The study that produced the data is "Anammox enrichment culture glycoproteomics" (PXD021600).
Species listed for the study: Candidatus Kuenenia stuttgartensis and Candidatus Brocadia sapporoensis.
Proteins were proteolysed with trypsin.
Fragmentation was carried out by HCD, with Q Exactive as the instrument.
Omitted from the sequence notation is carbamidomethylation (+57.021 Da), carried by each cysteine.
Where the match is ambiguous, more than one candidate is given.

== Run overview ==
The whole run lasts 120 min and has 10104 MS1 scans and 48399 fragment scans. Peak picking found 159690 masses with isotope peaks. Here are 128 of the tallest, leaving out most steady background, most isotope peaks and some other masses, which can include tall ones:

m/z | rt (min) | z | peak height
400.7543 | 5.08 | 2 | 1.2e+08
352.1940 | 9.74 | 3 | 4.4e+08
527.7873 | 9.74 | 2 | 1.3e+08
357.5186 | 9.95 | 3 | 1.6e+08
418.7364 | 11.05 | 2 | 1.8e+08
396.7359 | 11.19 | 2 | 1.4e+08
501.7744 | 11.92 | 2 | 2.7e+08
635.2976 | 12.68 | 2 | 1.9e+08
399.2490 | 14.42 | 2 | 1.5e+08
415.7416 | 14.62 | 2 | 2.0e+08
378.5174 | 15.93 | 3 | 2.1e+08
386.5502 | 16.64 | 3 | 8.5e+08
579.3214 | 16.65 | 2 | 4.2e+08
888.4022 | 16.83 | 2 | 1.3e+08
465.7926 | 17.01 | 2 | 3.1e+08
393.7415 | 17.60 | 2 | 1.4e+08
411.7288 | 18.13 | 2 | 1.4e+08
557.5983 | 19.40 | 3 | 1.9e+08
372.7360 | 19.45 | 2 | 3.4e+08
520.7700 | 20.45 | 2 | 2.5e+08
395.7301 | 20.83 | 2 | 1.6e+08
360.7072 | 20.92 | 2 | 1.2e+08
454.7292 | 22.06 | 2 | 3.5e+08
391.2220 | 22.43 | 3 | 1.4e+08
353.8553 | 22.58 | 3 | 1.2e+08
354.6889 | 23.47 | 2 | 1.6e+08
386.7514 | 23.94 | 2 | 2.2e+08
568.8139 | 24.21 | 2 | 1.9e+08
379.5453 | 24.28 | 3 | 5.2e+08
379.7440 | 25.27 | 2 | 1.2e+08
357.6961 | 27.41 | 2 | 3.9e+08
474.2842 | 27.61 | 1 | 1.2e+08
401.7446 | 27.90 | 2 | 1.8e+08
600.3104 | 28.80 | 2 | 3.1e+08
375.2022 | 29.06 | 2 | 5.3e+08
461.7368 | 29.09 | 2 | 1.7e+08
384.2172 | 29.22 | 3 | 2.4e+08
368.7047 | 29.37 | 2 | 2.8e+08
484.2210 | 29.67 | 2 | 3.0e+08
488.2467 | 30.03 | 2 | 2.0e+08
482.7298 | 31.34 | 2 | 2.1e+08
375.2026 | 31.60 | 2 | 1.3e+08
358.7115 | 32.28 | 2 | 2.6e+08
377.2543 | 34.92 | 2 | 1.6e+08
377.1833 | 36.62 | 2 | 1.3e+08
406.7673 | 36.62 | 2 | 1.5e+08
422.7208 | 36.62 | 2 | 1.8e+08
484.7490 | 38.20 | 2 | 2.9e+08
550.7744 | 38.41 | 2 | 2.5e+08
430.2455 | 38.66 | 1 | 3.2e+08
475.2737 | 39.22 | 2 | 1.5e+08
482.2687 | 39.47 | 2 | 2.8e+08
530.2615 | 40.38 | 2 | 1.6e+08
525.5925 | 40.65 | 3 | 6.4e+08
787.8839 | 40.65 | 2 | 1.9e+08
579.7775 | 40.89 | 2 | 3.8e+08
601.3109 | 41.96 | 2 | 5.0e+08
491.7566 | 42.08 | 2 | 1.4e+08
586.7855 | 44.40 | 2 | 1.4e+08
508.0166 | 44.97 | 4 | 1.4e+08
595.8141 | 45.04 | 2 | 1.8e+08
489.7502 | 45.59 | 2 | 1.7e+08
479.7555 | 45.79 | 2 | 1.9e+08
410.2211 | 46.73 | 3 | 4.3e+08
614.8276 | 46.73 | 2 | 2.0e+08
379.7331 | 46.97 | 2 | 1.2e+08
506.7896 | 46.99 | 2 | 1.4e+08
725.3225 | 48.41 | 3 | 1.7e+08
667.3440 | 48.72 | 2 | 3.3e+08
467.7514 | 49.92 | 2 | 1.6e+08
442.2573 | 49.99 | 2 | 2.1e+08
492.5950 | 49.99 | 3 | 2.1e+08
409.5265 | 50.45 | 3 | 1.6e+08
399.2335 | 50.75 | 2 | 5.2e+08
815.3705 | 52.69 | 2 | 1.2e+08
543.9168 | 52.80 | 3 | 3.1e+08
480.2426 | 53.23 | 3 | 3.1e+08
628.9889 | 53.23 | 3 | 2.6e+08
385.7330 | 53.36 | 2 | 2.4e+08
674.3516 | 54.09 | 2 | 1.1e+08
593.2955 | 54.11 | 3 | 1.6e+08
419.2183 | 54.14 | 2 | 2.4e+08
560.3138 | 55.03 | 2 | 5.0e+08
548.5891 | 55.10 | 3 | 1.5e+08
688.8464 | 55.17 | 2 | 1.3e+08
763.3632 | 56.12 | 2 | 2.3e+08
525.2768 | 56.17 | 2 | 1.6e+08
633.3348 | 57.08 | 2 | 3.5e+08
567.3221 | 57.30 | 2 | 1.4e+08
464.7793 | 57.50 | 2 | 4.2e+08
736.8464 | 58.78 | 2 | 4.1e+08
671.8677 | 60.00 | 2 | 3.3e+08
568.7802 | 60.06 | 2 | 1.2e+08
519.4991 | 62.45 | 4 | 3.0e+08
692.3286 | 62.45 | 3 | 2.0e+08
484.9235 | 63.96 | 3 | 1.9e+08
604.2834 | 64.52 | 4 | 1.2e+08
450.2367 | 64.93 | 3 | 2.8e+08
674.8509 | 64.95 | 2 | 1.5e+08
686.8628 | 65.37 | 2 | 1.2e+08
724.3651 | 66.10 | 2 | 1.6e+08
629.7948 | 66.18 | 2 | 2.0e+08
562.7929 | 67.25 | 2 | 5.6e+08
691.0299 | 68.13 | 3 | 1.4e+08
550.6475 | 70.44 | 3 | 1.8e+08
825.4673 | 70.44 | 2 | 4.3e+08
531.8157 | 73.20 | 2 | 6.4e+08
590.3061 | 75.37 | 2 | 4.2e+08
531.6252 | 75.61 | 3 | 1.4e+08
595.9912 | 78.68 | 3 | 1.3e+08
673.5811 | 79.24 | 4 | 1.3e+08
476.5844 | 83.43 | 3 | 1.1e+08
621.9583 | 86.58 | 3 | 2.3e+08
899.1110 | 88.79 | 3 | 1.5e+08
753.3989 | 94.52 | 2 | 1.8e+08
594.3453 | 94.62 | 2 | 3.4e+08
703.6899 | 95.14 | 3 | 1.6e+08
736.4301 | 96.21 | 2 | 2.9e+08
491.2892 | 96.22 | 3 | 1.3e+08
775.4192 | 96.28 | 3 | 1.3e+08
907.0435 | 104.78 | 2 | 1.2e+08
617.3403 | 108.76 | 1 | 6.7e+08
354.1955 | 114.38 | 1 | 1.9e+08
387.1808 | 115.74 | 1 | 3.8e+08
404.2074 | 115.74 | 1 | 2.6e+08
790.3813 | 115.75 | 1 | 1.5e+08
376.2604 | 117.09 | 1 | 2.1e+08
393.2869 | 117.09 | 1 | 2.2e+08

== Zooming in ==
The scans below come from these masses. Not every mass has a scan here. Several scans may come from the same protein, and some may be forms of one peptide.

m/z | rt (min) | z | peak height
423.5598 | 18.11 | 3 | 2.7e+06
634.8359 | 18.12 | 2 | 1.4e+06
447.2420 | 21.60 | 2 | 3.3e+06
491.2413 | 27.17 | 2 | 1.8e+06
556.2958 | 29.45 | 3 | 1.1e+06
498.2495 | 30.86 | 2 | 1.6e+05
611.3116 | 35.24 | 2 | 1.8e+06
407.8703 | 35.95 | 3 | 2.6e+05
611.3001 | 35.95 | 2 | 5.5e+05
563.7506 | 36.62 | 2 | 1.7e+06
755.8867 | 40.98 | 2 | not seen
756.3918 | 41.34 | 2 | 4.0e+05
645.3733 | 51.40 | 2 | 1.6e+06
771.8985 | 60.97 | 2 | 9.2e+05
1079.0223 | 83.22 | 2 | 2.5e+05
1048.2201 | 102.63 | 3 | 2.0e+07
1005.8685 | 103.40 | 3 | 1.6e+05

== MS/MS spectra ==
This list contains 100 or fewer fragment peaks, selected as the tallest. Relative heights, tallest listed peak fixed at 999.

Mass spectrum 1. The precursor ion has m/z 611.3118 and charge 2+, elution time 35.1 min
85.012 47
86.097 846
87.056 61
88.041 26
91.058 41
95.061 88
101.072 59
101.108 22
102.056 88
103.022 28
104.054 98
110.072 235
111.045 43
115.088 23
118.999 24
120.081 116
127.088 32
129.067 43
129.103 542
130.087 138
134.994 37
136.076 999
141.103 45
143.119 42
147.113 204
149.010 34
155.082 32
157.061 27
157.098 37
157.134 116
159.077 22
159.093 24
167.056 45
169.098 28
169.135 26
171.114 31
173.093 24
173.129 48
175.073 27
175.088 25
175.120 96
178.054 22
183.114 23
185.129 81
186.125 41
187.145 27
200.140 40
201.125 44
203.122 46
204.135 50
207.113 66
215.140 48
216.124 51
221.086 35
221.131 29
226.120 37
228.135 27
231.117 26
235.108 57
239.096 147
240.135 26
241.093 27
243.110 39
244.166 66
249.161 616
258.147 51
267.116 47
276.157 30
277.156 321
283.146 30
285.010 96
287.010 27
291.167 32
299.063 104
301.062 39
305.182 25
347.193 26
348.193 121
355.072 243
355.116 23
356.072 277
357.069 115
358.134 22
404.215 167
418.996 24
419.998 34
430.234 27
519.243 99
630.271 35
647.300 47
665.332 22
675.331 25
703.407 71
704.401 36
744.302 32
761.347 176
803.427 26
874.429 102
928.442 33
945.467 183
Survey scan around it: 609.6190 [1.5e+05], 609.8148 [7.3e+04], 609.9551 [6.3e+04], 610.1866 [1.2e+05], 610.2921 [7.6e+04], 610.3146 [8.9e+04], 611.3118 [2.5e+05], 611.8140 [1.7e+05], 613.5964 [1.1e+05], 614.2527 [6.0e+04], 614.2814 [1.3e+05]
Putative peptide: LYALNQDGAEK
Confidence: 0.99
Assigned peaks: 86.097 Imm-L/I, 87.056 Imm-N, 88.041 Imm-D, 101.072 Imm-Q, 101.108 Imm-K, 102.056 Imm-E, 129.067 internal GA, 129.103 y1-18, 130.087 y1-17, 136.076 Imm-Y, 147.113 y1, 157.134 internal AL-28, 185.129 internal AL, 200.140 internal LN-28, 207.113 internal YA-28, 228.135 internal LN, 235.108 internal YA, 243.110 internal NQ, 249.161 a2, 258.147 y2-18, 276.157 y2, 277.156 b2, 347.193 y3, 348.193 b3, 358.134 internal NQD, 404.215 y4, 519.243 y5, 630.271 y6-17, 647.300 y6, 761.347 y7, 874.429 y8, 945.467 y9

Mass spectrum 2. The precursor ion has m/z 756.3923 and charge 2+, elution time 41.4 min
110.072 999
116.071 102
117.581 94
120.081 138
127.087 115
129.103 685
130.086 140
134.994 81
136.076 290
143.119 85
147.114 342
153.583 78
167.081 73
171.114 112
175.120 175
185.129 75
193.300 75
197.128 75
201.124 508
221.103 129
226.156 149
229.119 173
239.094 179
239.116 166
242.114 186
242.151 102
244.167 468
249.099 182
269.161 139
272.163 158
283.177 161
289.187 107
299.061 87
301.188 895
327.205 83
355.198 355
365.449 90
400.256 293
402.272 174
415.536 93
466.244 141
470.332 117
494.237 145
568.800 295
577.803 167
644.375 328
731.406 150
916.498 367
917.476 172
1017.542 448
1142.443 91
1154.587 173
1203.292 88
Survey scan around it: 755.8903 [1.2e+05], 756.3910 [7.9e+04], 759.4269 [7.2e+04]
Putative peptide: DLQHTGQSPFVGPK at M+1
Confidence: 0.99
Assigned peaks: 110.072 Imm-H, 120.081 Imm-F, 129.103 y1-18, 130.086 y1-17, 147.114 y1, 201.124 a2, 221.103 internal HT-18, 226.156 y2-18, 229.119 b2, 239.116 internal HT, 242.151 internal LQ, 244.167 y2, 283.177 y3-18, 301.188 y3, 400.256 y4, 466.244 a4, 494.237 b4, 568.800 y11-18^2, 577.803 y11^2, 644.375 y6, 731.406 y7, 916.498 y9, 1017.542 y10, 1154.587 y11

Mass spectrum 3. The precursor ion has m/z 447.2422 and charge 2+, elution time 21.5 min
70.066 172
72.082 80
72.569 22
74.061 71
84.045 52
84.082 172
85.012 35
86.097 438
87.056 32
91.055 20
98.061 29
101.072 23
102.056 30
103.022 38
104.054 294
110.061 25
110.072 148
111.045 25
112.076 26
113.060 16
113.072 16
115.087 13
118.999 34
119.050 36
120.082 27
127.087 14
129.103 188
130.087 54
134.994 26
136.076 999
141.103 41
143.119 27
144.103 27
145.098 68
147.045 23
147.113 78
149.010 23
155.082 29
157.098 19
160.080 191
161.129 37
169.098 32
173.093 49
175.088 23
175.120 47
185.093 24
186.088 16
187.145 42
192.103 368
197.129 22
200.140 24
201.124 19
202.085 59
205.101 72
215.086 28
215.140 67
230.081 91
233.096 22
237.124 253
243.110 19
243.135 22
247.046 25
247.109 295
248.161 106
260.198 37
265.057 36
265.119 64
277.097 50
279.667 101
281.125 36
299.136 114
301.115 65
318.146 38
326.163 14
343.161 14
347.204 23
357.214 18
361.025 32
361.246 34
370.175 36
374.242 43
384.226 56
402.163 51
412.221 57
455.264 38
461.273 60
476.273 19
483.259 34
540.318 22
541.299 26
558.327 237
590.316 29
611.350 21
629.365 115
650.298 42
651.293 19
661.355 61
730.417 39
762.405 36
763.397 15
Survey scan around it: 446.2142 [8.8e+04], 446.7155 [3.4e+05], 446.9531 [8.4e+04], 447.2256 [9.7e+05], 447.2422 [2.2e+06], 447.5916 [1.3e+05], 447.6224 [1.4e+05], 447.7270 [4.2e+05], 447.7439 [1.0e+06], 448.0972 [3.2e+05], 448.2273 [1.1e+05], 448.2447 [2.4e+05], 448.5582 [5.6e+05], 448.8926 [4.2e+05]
Putative peptide: YTAPSNLK
Confidence: 0.99
Assigned peaks: 70.066 Imm-P, 74.061 Imm-T, 84.082 Imm-K-17, 86.097 Imm-L/I, 87.056 Imm-N, 129.103 y1-18, 130.087 y1-17, 136.076 Imm-Y, 141.103 internal AP-28, 145.098 internal TA-28, 147.113 y1, 155.082 internal TA-18, 157.098 internal PS-28, 169.098 internal AP, 173.093 internal TA, 185.093 internal PS, 202.085 internal SN, 237.124 a2, 247.109 b2-18, 260.198 y2, 265.119 b2, 279.667 y5^2, 281.125 internal PSN-18, 299.136 internal PSN, 318.146 b3-18, 357.214 y3-17, 370.175 internal APSN, 374.242 y3, 412.221 internal PSNL, 461.273 y4, 540.318 y5-18, 541.299 y5-17, 558.327 y5, 611.350 y6-18, 629.365 y6, 730.417 y7

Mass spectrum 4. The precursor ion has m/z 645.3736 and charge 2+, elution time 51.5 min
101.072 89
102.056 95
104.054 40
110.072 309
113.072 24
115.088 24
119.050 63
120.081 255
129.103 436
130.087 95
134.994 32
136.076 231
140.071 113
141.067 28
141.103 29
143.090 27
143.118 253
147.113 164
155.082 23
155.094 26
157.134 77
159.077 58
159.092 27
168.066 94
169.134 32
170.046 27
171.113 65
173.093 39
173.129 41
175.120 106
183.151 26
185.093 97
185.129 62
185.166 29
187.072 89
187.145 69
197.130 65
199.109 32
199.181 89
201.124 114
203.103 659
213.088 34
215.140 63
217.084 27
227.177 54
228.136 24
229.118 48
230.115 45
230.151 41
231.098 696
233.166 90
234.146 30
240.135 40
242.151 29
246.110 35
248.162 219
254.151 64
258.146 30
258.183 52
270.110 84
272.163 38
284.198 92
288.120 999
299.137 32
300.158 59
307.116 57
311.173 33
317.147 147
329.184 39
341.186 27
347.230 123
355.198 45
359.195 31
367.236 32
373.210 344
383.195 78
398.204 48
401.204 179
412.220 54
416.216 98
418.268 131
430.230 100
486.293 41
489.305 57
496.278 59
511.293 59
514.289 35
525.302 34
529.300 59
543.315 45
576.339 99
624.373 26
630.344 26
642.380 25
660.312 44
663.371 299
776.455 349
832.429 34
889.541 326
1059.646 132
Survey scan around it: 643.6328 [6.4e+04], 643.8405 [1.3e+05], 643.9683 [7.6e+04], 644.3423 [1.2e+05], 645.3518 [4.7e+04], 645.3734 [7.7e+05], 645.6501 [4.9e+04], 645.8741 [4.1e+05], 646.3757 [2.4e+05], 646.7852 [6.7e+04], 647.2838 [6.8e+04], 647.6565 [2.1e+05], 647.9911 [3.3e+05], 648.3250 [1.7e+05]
Putative peptide: TEGIILSSAAVTK
Confidence: 0.99
Assigned peaks: 102.056 Imm-E, 129.103 y1-18, 130.087 y1-17, 141.067 internal SA-18, 143.118 internal GI-28, 147.113 y1, 159.077 internal SA, 171.113 internal GI, 173.129 internal LS-28, 187.072 internal EG, 199.181 internal II-28, 201.124 internal LS, 203.103 a2, 213.088 b2-18, 227.177 internal II, 230.115 internal SAA, 230.151 y2-18, 231.098 b2, 242.151 internal AAV, 246.110 internal SSA, 248.162 y2, 254.151 internal AVT-18, 270.110 b3-18, 272.163 internal AVT, 284.198 internal GII, 288.120 b3, 300.158 internal EGI, 317.147 internal SSAA, 329.184 internal SAAV, 347.230 y3, 359.195 internal LSSA, 373.210 a4, 383.195 b4-18, 401.204 b4, 418.268 y4, 486.293 a5, 489.305 y5, 496.278 b5-18, 514.289 b5, 576.339 y6, 663.371 y7, 776.455 y8, 889.541 y9, 1059.646 y11

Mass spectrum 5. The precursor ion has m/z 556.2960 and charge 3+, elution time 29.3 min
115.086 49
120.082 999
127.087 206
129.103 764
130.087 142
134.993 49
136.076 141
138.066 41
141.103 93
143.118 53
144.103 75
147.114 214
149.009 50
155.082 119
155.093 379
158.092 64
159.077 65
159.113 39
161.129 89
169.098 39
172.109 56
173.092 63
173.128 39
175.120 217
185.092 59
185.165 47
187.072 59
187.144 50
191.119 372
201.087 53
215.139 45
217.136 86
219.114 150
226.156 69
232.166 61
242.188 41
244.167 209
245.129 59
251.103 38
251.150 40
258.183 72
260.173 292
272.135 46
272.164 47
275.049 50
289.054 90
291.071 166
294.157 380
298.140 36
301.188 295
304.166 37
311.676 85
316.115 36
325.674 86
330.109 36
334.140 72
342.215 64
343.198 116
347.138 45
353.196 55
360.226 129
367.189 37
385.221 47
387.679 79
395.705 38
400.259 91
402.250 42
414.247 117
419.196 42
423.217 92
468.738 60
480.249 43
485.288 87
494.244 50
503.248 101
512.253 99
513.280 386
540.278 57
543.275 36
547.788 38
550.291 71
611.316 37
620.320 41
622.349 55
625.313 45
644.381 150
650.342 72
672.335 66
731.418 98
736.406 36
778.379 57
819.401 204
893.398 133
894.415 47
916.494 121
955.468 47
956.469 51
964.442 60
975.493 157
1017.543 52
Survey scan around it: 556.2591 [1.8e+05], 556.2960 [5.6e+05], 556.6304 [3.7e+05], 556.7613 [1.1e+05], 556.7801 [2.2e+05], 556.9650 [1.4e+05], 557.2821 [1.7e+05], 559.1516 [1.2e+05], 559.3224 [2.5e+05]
Putative peptide: RDLQHTGQSPFVGPK
Confidence: 0.99
Assigned peaks: 120.082 Imm-F, 129.103 y1-18, 130.087 y1-17, 147.114 y1, 226.156 y2-18, 244.167 y2, 272.135 b2, 301.188 y3, 304.166 internal FVG, 325.674 b5^2, 367.189 b6-18^2, 385.221 b3, 395.705 b7-18^2, 400.259 y4, 468.738 b8^2, 485.288 a4, 503.248 b9-18^2, 512.253 b9^2, 513.280 b4, 550.291 p-18^3, 622.349 a5, 625.313 b11-18^2, 644.381 y6, 650.342 b5, 731.418 y7, 916.494 y9, 1017.543 y10

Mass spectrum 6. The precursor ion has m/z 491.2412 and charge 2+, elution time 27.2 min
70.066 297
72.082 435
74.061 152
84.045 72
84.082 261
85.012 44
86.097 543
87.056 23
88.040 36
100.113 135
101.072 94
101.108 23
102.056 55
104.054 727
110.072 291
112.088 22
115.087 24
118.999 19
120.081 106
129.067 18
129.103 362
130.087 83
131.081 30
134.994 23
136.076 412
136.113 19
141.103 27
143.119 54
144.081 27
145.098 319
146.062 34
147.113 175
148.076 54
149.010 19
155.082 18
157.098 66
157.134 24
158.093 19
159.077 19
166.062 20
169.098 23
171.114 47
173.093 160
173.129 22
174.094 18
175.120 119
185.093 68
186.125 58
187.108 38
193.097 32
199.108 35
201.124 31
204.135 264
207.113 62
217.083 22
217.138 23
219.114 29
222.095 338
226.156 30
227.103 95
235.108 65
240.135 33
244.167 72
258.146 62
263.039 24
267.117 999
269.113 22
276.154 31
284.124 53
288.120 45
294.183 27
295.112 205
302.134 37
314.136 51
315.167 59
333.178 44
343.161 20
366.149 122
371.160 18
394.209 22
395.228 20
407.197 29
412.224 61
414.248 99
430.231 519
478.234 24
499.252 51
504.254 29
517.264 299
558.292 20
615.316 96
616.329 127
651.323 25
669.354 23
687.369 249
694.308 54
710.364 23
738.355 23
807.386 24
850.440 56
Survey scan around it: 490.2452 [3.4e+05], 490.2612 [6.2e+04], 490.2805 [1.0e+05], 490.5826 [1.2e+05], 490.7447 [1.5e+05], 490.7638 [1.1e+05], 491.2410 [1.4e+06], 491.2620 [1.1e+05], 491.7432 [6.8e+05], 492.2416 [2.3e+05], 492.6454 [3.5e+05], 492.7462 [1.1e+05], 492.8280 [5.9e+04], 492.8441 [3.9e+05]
Putative peptide: MYAVSPEGK
Confidence: 0.99
Assigned peaks: 70.066 Imm-P, 72.082 Imm-V, 84.045 Imm-E-18, 84.082 Imm-K-17, 101.108 Imm-K, 102.056 Imm-E, 104.054 Imm-M, 129.103 y1-18, 130.087 y1-17, 136.076 Imm-Y, 143.119 internal AV-28, 147.113 y1, 157.098 internal SP-28, 171.114 internal AV, 185.093 internal SP, 186.125 y2-18, 187.108 y2-17, 199.108 internal PE-28, 204.135 y2, 207.113 internal YA-28, 227.103 internal PE, 235.108 internal YA, 240.135 internal AVS-18, 258.146 internal AVS, 267.117 a2, 284.124 internal PEG, 295.112 b2, 314.136 internal SPE, 315.167 y3-18, 333.178 y3, 366.149 b3, 371.160 internal SPEG, 412.224 y4-18, 430.231 y4, 499.252 y5-18, 517.264 y5, 616.329 y6, 669.354 y7-18, 687.369 y7, 850.440 y8

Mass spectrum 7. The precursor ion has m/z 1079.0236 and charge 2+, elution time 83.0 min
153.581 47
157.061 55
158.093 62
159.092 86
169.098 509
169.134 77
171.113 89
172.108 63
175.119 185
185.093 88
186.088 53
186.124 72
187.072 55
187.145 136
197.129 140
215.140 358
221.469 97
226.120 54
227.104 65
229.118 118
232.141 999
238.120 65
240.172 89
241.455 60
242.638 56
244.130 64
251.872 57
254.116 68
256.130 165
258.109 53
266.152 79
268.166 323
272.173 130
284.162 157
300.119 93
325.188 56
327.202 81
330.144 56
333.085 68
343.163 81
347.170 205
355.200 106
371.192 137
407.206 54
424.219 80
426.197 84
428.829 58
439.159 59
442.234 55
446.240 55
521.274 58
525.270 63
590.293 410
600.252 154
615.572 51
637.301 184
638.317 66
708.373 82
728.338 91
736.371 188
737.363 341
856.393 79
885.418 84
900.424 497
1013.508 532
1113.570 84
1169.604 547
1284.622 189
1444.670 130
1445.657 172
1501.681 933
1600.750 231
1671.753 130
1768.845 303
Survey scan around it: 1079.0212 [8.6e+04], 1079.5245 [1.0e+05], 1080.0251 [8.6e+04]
Putative peptide: ITSSPAVGCDGVIYFGSVDGR
Confidence: 0.99
Assigned peaks: 158.093 y1-17, 169.098 internal PA, 171.113 internal AV, 175.119 y1, 185.093 internal SP, 187.145 a2, 197.129 b2-18, 215.140 b2, 226.120 internal GSV-18, 232.141 y2, 238.120 internal SPA-18, 244.130 internal GSV, 256.130 internal SPA, 268.166 internal PAV, 284.162 b3-18, 325.188 internal PAVG, 330.144 y3-17, 343.163 internal SSPA, 347.170 y3, 355.200 internal SPAV, 371.192 b4-18, 446.240 y4, 590.293 y6, 737.363 y7, 900.424 y8, 1013.508 y9, 1169.604 y11, 1284.622 y12, 1444.670 y13, 1501.681 y14, 1600.750 y15, 1768.845 y17

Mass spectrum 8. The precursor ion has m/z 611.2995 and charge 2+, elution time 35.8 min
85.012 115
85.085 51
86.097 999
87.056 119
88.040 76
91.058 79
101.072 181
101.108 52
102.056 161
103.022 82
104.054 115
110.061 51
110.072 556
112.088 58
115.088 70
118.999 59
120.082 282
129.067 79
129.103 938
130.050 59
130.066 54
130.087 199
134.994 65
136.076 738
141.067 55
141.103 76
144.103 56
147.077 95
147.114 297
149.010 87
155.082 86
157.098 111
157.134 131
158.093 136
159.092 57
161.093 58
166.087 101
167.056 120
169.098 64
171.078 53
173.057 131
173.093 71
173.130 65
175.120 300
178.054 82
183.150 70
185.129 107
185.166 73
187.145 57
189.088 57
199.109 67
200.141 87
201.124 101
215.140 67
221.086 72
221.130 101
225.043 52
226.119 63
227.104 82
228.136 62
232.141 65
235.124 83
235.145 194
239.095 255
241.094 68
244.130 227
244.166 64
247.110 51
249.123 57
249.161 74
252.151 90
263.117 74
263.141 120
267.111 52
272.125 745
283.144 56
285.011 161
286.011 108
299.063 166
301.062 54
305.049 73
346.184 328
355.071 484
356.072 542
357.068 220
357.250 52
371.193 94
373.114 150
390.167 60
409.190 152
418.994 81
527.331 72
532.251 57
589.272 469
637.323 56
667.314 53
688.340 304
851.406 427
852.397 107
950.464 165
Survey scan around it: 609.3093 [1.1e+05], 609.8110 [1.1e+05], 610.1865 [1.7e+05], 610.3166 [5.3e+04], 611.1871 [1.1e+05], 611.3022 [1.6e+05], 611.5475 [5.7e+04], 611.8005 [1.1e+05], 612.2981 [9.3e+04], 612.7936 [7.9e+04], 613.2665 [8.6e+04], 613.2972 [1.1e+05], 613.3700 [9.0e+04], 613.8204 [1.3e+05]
Putative peptide: DGVVYVGADNGR
Confidence: 0.99
Assigned peaks: 87.056 Imm-N, 88.040 a1, 112.088 Imm-R-17, 136.076 Imm-Y, 158.093 y1-17, 173.057 b2, 175.120 y1, 228.136 internal VGA, 232.141 y2, 244.130 a3, 272.125 b3, 346.184 y3, 371.193 b4, 532.251 y5, 589.272 y6, 688.340 y7, 851.406 y8, 950.464 y9

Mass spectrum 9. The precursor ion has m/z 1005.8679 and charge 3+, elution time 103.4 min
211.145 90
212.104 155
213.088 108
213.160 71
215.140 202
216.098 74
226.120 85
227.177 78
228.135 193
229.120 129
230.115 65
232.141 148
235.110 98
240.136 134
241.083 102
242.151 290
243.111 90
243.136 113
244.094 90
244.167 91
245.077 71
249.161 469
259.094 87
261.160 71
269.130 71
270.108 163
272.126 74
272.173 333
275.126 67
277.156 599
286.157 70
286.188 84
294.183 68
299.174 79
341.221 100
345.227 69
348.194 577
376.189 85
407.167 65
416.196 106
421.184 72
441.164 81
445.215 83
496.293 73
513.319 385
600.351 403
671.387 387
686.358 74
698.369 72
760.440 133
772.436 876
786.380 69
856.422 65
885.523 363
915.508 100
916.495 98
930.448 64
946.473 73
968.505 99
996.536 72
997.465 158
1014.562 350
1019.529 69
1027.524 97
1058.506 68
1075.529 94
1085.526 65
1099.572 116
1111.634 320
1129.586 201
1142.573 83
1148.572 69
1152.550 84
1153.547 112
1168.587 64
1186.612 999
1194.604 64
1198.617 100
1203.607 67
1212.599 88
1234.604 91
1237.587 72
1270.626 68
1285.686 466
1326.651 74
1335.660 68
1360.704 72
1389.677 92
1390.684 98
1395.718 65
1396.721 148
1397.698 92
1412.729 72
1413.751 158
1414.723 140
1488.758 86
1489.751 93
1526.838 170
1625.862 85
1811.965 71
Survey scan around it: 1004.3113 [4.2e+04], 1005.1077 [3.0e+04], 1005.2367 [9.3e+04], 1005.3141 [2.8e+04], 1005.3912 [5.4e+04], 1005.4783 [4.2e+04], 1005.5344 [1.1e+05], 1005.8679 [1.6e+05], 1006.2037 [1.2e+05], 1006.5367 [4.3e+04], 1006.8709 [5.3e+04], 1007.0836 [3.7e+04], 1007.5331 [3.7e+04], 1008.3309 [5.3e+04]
Putative peptide: LYALNQDGAEKWVLQVGDEITASPAIGR at M+1
Confidence: 0.99
Assigned peaks: 213.160 internal VL, 215.140 internal IT, 216.098 internal QD-28, 228.135 internal LN, 232.141 y2, 235.110 internal YA, 242.151 internal LQ, 243.111 internal NQ, 243.136 internal EI, 244.094 internal QD, 245.077 internal DE, 249.161 a2, 272.126 internal VGD, 277.156 b2, 286.157 internal WV, 299.174 internal ALN, 341.221 internal VLQ, 345.227 y3, 348.194 b3, 496.293 y5-17, 513.319 y5, 600.351 y6, 671.387 y7, 686.358 b6-17, 698.369 y14-18^2, 772.436 y8, 885.523 y9, 946.473 b9, 1014.562 y10, 1075.529 b10, 1129.586 y11, 1168.587 y12-18, 1186.612 y12, 1203.607 b11, 1285.686 y13, 1360.704 y26-18^2, 1389.677 b12, 1390.684 b12 iso1, 1395.718 y14-18, 1396.721 y14-17, 1413.751 y14, 1488.758 b13, 1489.751 b13 iso1, 1526.838 y15, 1811.965 y17

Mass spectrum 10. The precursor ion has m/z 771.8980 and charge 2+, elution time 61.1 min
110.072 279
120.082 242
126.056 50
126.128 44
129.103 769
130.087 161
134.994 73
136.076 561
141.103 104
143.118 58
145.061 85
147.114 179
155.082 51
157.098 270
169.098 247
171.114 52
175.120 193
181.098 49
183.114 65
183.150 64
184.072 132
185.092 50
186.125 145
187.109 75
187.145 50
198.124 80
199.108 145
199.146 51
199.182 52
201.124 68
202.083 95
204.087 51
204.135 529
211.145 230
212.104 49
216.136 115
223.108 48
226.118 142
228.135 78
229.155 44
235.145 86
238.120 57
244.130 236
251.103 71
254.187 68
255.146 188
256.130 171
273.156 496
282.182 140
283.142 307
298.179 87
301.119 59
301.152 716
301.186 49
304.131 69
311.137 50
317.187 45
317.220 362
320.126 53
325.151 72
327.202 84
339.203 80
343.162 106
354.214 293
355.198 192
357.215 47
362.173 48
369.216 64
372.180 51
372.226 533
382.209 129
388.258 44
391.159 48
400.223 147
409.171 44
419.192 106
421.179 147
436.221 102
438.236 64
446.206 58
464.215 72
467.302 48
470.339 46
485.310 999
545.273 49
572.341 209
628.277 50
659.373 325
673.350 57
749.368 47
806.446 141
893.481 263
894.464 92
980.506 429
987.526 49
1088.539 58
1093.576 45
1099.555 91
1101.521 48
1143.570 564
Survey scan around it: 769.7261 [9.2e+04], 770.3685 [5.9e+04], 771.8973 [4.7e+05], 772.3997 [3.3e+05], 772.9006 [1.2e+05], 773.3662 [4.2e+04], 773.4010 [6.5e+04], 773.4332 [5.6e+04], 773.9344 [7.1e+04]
Putative peptide: VGSGVYSSFSSPAIGK
Confidence: 0.99
Assigned peaks: 120.082 Imm-F, 129.103 a2, 130.087 y1-17, 136.076 Imm-Y, 141.103 internal PA-28, 143.118 internal IG-28, 145.061 internal GS, 147.114 y1, 157.098 b2, 169.098 internal PA, 171.114 internal IG, 184.072 internal GSG-18, 185.092 internal SP, 186.125 y2-18, 187.109 y2-17, 202.083 internal GSG, 204.135 y2, 216.136 a3, 223.108 internal YS-28, 226.118 b3-18, 238.120 internal SPA-18, 244.130 b3, 251.103 internal YS, 256.130 internal SPA, 273.156 a4, 282.182 internal PAI, 283.142 b4-18, 301.152 b4, 317.220 y3, 339.203 internal PAIG, 343.162 internal SSPA, 369.216 internal SPAI, 372.226 a5, 382.209 b5-18, 388.258 y4, 400.223 b5, 409.171 internal SSFS, 419.192 internal FSSP, 438.236 y9-18^2, 485.310 y5, 545.273 b6-18, 572.341 y6, 659.373 y7, 806.446 y8, 893.481 y9, 980.506 y10, 1143.570 y11

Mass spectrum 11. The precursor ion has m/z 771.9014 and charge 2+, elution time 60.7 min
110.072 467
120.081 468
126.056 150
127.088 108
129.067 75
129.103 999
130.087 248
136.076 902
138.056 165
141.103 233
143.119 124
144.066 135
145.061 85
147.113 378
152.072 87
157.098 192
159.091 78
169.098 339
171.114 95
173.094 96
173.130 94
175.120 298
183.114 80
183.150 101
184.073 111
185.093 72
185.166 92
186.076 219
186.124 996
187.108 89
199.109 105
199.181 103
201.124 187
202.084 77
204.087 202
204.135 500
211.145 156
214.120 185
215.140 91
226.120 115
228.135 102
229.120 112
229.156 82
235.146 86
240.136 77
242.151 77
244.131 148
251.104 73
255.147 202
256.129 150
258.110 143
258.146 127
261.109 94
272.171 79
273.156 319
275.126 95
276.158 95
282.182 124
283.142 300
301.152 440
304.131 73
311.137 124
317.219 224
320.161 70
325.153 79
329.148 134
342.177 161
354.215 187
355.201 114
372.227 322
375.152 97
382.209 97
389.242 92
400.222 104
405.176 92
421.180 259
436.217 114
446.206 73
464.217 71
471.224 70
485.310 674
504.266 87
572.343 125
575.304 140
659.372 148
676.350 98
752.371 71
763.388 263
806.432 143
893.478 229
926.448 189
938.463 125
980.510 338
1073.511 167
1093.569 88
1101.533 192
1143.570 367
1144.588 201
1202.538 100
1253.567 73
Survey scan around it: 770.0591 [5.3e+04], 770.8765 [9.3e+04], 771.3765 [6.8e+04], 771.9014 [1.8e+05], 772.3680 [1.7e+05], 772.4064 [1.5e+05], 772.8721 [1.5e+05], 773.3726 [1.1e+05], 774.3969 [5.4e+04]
The same precursor as scan 10 and at about the same time. The peaks in common include scan 10's y2, y3, y5, y6, y7, y9, y10 and y11.
Putative peptide: VGSGVYSSFSSPAIGK
Confidence: 0.90
Assigned peaks: 120.081 Imm-F, 129.103 a2, 130.087 y1-17, 136.076 Imm-Y, 141.103 internal PA-28, 143.119 internal IG-28, 145.061 internal GS, 147.113 y1, 157.098 b2, 169.098 internal PA, 171.114 internal IG, 184.073 internal GSG-18, 185.093 internal SP, 186.124 y2-18, 187.108 y2-17, 202.084 internal GSG, 204.135 y2, 226.120 b3-18, 242.151 internal AIG, 244.131 b3, 251.104 internal YS, 256.129 internal SPA, 273.156 a4, 282.182 internal PAI, 283.142 b4-18, 301.152 b4, 317.219 y3, 320.161 internal GVY, 372.227 a5, 382.209 b5-18, 400.222 b5, 485.310 y5, 572.343 y6, 659.372 y7, 763.388 p-17^2, 893.478 y9, 980.510 y10, 1143.570 y11
Likely also present: NVQEFYSTADIEK (2+, m/z 772.37): 214.120 b2, 276.158 y2, 342.177 b3, 389.242 y3, 471.224 b4, 504.266 y4, 575.304 y5, 676.350 y6, 926.448 y8

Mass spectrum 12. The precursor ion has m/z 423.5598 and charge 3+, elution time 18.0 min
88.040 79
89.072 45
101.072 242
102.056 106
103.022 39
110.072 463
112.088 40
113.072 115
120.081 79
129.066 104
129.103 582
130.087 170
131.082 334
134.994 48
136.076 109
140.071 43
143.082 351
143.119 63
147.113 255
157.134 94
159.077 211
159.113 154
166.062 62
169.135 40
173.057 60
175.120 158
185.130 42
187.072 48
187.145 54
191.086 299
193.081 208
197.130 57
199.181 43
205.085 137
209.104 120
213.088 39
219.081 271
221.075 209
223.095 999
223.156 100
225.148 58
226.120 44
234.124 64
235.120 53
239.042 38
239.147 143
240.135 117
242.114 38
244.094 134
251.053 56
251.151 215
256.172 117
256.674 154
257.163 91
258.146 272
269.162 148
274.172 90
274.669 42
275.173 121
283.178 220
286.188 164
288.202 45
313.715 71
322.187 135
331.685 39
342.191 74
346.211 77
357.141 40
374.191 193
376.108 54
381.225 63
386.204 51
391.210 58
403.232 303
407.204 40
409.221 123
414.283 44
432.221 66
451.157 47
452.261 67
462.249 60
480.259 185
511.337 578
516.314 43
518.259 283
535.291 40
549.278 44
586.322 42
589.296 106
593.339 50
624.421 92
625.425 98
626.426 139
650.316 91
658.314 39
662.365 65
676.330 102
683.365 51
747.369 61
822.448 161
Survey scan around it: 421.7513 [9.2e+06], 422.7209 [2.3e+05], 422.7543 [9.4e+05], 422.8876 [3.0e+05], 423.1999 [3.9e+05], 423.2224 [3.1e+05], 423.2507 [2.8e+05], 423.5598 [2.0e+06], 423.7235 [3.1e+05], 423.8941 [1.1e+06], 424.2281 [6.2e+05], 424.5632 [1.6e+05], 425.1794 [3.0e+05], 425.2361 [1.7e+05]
Putative peptide: GTLHAISADGAQK
Confidence: 0.99
Assigned peaks: 88.040 Imm-D, 101.072 Imm-Q, 110.072 Imm-H, 129.103 y1-18, 130.087 y1-17, 131.082 a2, 147.113 y1, 159.077 b2, 244.094 internal ADG, 257.163 y2-18, 258.146 y2-17, 275.173 y2, 322.187 internal LHA, 331.685 b7-18^2, 346.211 y3, 381.225 a4, 386.204 y4-17, 391.210 b4-18, 403.232 y4, 409.221 b4, 452.261 a5, 462.249 b5-18, 480.259 b5, 518.259 y5, 589.296 y6, 593.339 b6, 658.314 y7-18, 662.365 b7-18, 676.330 y7

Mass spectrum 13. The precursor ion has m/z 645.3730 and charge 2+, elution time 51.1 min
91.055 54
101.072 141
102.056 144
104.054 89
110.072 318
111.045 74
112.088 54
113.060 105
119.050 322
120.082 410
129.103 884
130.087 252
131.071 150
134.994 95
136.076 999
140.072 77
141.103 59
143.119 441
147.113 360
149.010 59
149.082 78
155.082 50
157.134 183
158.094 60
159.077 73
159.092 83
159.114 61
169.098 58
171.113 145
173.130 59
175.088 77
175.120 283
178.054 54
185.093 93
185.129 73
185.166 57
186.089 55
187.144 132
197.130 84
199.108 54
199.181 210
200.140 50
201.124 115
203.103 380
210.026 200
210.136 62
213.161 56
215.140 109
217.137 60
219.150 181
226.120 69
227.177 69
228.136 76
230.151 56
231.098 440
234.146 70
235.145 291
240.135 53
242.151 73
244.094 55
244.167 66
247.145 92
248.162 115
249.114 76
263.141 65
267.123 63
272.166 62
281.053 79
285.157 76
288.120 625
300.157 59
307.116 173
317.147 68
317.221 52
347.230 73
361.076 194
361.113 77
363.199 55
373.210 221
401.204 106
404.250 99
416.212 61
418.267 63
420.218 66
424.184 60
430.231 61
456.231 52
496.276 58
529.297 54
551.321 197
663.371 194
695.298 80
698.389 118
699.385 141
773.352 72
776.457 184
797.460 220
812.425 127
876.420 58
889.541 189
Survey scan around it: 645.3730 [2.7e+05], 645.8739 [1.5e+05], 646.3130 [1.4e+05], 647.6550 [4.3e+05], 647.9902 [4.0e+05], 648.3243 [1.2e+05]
Same precursor as scan 4 and at about the same time. Shared peaks include that scan's b4, y1, y2, y3, y4, y7, y8 and y9.
Putative peptide: TEGIILSSAAVTK
Confidence: 0.99
Assigned peaks: 102.056 Imm-E, 129.103 y1-18, 130.087 y1-17, 147.113 y1, 203.103 a2, 230.151 y2-18, 231.098 b2, 242.151 internal AAV, 248.162 y2, 288.120 b3, 300.157 internal EGI, 317.147 internal SSAA, 347.230 y3, 373.210 a4, 401.204 b4, 418.267 y4, 496.276 b5-18, 663.371 y7, 776.457 y8, 889.541 y9

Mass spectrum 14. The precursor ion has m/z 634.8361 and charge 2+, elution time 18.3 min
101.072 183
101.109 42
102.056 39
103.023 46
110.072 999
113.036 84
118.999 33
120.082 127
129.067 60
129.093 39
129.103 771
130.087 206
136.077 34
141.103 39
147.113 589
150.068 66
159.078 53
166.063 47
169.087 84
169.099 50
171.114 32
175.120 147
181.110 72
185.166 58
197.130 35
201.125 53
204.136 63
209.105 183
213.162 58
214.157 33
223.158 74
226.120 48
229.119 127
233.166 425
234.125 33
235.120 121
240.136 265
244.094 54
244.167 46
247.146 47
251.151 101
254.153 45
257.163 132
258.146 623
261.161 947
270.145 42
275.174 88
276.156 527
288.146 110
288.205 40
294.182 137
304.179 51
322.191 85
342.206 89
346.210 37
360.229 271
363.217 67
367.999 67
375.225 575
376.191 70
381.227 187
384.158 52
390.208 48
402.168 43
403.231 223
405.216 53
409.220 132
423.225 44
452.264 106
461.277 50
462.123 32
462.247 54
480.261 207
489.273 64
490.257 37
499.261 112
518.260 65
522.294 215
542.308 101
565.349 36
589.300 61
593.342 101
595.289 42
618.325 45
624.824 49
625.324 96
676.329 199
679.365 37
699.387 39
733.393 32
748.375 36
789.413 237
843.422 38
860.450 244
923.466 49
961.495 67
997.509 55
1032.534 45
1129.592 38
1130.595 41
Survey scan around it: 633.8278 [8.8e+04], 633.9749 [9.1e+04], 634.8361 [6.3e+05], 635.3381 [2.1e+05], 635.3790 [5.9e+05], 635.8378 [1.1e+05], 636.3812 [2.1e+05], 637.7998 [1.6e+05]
The same neutral mass as scan 12, at another charge and at about the same time. The peaks in common include scan 12's b6, y1, y2, y3, y4, y5, y6 and y7.
Putative peptide: GTLHAISADGAQK
Confidence: 0.99
Assigned peaks: 101.072 Imm-Q, 101.109 Imm-K, 110.072 Imm-H, 129.103 y1-18, 130.087 y1-17, 147.113 y1, 159.078 b2, 244.094 internal ADG, 244.167 a3, 254.153 b3-18, 257.163 y2-18, 258.146 y2-17, 275.174 y2, 322.191 internal LHA, 346.210 y3, 381.227 a4, 403.231 y4, 409.220 b4, 452.264 a5, 462.247 b5-18, 480.261 b5, 490.257 y10-18^2, 499.261 y10^2, 518.260 y5, 565.349 a6, 589.300 y6, 593.342 b6, 676.329 y7, 733.393 b8-18, 789.413 y8, 843.422 y9-17, 860.450 y9, 923.466 b10, 997.509 y10

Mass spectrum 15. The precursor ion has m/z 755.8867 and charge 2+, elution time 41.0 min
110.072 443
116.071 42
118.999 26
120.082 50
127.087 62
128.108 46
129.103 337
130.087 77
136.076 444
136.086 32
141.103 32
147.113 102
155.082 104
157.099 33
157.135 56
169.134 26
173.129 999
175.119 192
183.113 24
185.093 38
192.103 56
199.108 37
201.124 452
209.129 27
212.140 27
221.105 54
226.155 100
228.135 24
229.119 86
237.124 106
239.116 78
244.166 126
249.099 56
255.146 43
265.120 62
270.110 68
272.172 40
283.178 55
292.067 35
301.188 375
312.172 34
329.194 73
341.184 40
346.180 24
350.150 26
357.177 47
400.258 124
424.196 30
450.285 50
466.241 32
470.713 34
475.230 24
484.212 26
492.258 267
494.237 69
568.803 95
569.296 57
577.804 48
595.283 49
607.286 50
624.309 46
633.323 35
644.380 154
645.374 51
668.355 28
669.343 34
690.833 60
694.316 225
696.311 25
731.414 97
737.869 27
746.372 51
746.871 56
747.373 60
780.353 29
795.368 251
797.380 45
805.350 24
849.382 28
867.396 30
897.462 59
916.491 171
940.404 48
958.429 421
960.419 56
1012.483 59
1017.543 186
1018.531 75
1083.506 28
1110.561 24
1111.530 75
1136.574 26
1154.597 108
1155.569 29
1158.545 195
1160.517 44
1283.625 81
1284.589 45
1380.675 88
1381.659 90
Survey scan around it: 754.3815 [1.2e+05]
Compared with scan 5, this peptide measures about 156.11 Da lighter. Shared peaks include that scan's y1, y2, y3, y4, y6, y7, y9 and y10. Moved by the same mass: scan 5's b3 to 229.119 (b2 here), b4 to 357.177 (b3 here), b5 to 494.237 (b4 here).
Putative peptide: DLQHTGQSPFVGPK
Confidence: 0.99
Assigned peaks: 110.072 Imm-H, 120.082 Imm-F, 129.103 y1-18, 130.087 y1-17, 147.113 y1, 201.124 a2, 226.155 y2-18, 229.119 b2, 244.166 y2, 283.178 y3-18, 301.188 y3, 357.177 b3, 400.258 y4, 424.196 internal QHTG, 466.241 a4, 494.237 b4, 568.803 y11-18^2, 569.296 y11-17^2, 577.804 y11^2, 595.283 b5, 633.323 y12-17^2, 644.380 y6, 731.414 y7, 747.373 p-17^2, 849.382 b8-18, 867.396 b8, 916.491 y9, 1017.543 y10, 1111.530 b10, 1136.574 y11-18, 1154.597 y11

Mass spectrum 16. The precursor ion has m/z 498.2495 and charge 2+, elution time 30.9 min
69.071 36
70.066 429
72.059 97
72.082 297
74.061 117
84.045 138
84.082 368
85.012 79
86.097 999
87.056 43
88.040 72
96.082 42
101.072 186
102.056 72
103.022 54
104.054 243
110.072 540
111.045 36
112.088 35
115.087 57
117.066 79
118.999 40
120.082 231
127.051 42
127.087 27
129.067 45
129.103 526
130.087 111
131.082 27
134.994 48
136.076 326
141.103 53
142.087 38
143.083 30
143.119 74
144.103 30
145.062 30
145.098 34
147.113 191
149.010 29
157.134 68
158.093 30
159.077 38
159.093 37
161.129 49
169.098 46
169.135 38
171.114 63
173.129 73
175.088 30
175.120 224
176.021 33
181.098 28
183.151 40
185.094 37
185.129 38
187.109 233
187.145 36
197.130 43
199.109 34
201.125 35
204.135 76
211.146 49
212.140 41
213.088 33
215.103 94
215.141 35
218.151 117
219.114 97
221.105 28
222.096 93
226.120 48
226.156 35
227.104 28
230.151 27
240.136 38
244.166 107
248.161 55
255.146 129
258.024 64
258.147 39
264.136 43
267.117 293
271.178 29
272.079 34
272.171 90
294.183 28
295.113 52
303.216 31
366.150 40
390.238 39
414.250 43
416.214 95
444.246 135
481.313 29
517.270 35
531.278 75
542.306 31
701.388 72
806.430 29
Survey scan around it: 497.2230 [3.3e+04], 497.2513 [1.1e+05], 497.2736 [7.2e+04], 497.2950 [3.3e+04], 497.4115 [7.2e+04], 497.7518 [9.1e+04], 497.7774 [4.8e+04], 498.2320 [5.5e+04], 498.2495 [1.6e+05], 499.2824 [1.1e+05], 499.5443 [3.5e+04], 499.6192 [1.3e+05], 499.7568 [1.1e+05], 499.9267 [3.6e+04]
Relative to scan 6, this peptide measures about 14.02 Da heavier. Shared peaks include scan 6's b2, b3, y1 and y2. Shifted by that mass: that scan's y4 to 444.246, y5 to 531.278, y7 to 701.388.
Putative peptide: MYAVSPE(me)GK
Confidence: 0.65
Assigned peaks: 70.066 Imm-P, 72.082 Imm-V, 84.082 Imm-K-17, 104.054 Imm-M, 129.103 y1-18, 130.087 y1-17, 136.076 Imm-Y, 147.113 y1, 187.109 y2-17, 204.135 y2, 240.136 internal AVS-18, 258.147 internal AVS, 267.117 a2, 295.113 b2, 366.150 b3, 444.246 y4, 531.278 y5, 701.388 y7

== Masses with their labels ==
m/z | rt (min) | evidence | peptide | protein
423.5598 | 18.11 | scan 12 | GTLHAISADGAQK | Cell surface protein (A0A2C9CHV5)
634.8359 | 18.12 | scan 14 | GTLHAISADGAQK | Cell surface protein (A0A2C9CHV5)
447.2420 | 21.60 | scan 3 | YTAPSNLK | Cell surface protein (A0A2C9CHV5)
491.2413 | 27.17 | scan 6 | MYAVSPEGK | Cell surface protein (A0A2C9CHV5)
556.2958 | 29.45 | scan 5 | RDLQHTGQSPFVGPK | Cell surface protein (A0A2C9CHV5)
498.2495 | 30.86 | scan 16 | MYAVSPE(me)GK (uncertain) | Cell surface protein (A0A2C9CHV5), if the peptide is right
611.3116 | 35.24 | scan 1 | LYALNQDGAEK | Cell surface protein (A0A2C9CHV5)
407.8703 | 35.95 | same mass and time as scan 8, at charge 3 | DGVVYVGADNGR | Cell surface protein (A0A2C9CHV5)
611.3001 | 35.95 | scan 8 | DGVVYVGADNGR | Cell surface protein (A0A2C9CHV5)
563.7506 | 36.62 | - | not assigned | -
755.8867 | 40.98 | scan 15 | DLQHTGQSPFVGPK | Cell surface protein (A0A2C9CHV5)
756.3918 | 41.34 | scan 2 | DLQHTGQSPFVGPK at M+1 | Cell surface protein (A0A2C9CHV5)
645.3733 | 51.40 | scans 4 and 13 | TEGIILSSAAVTK | Cell surface protein (A0A2C9CHV5)
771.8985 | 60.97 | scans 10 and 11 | VGSGVYSSFSSPAIGK | Cell surface protein (A0A2C9CHV5)
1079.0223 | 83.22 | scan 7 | ITSSPAVGCDGVIYFGSVDGR | Cell surface protein (A0A2C9CHV5)
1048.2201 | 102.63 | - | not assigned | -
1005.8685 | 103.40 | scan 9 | LYALNQDGAEKWVLQVGDEITASPAIGR at M+1 | Cell surface protein (A0A2C9CHV5)

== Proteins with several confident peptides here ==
- Scans 1, 2, 3, 4, 5, 6, 7, 8, 9, 10, 11, 12, 13, 14 and 15: 11 peptides of Cell surface protein (yxaL_3, A0A2C9CHV5, Kuenenia stuttgartiensis). These scans cover residues 40-54, 68-116, 129-137, 144-156, 181-188, 206-218 and 223-250 of its 388 residues. Scan 16 may belong here too.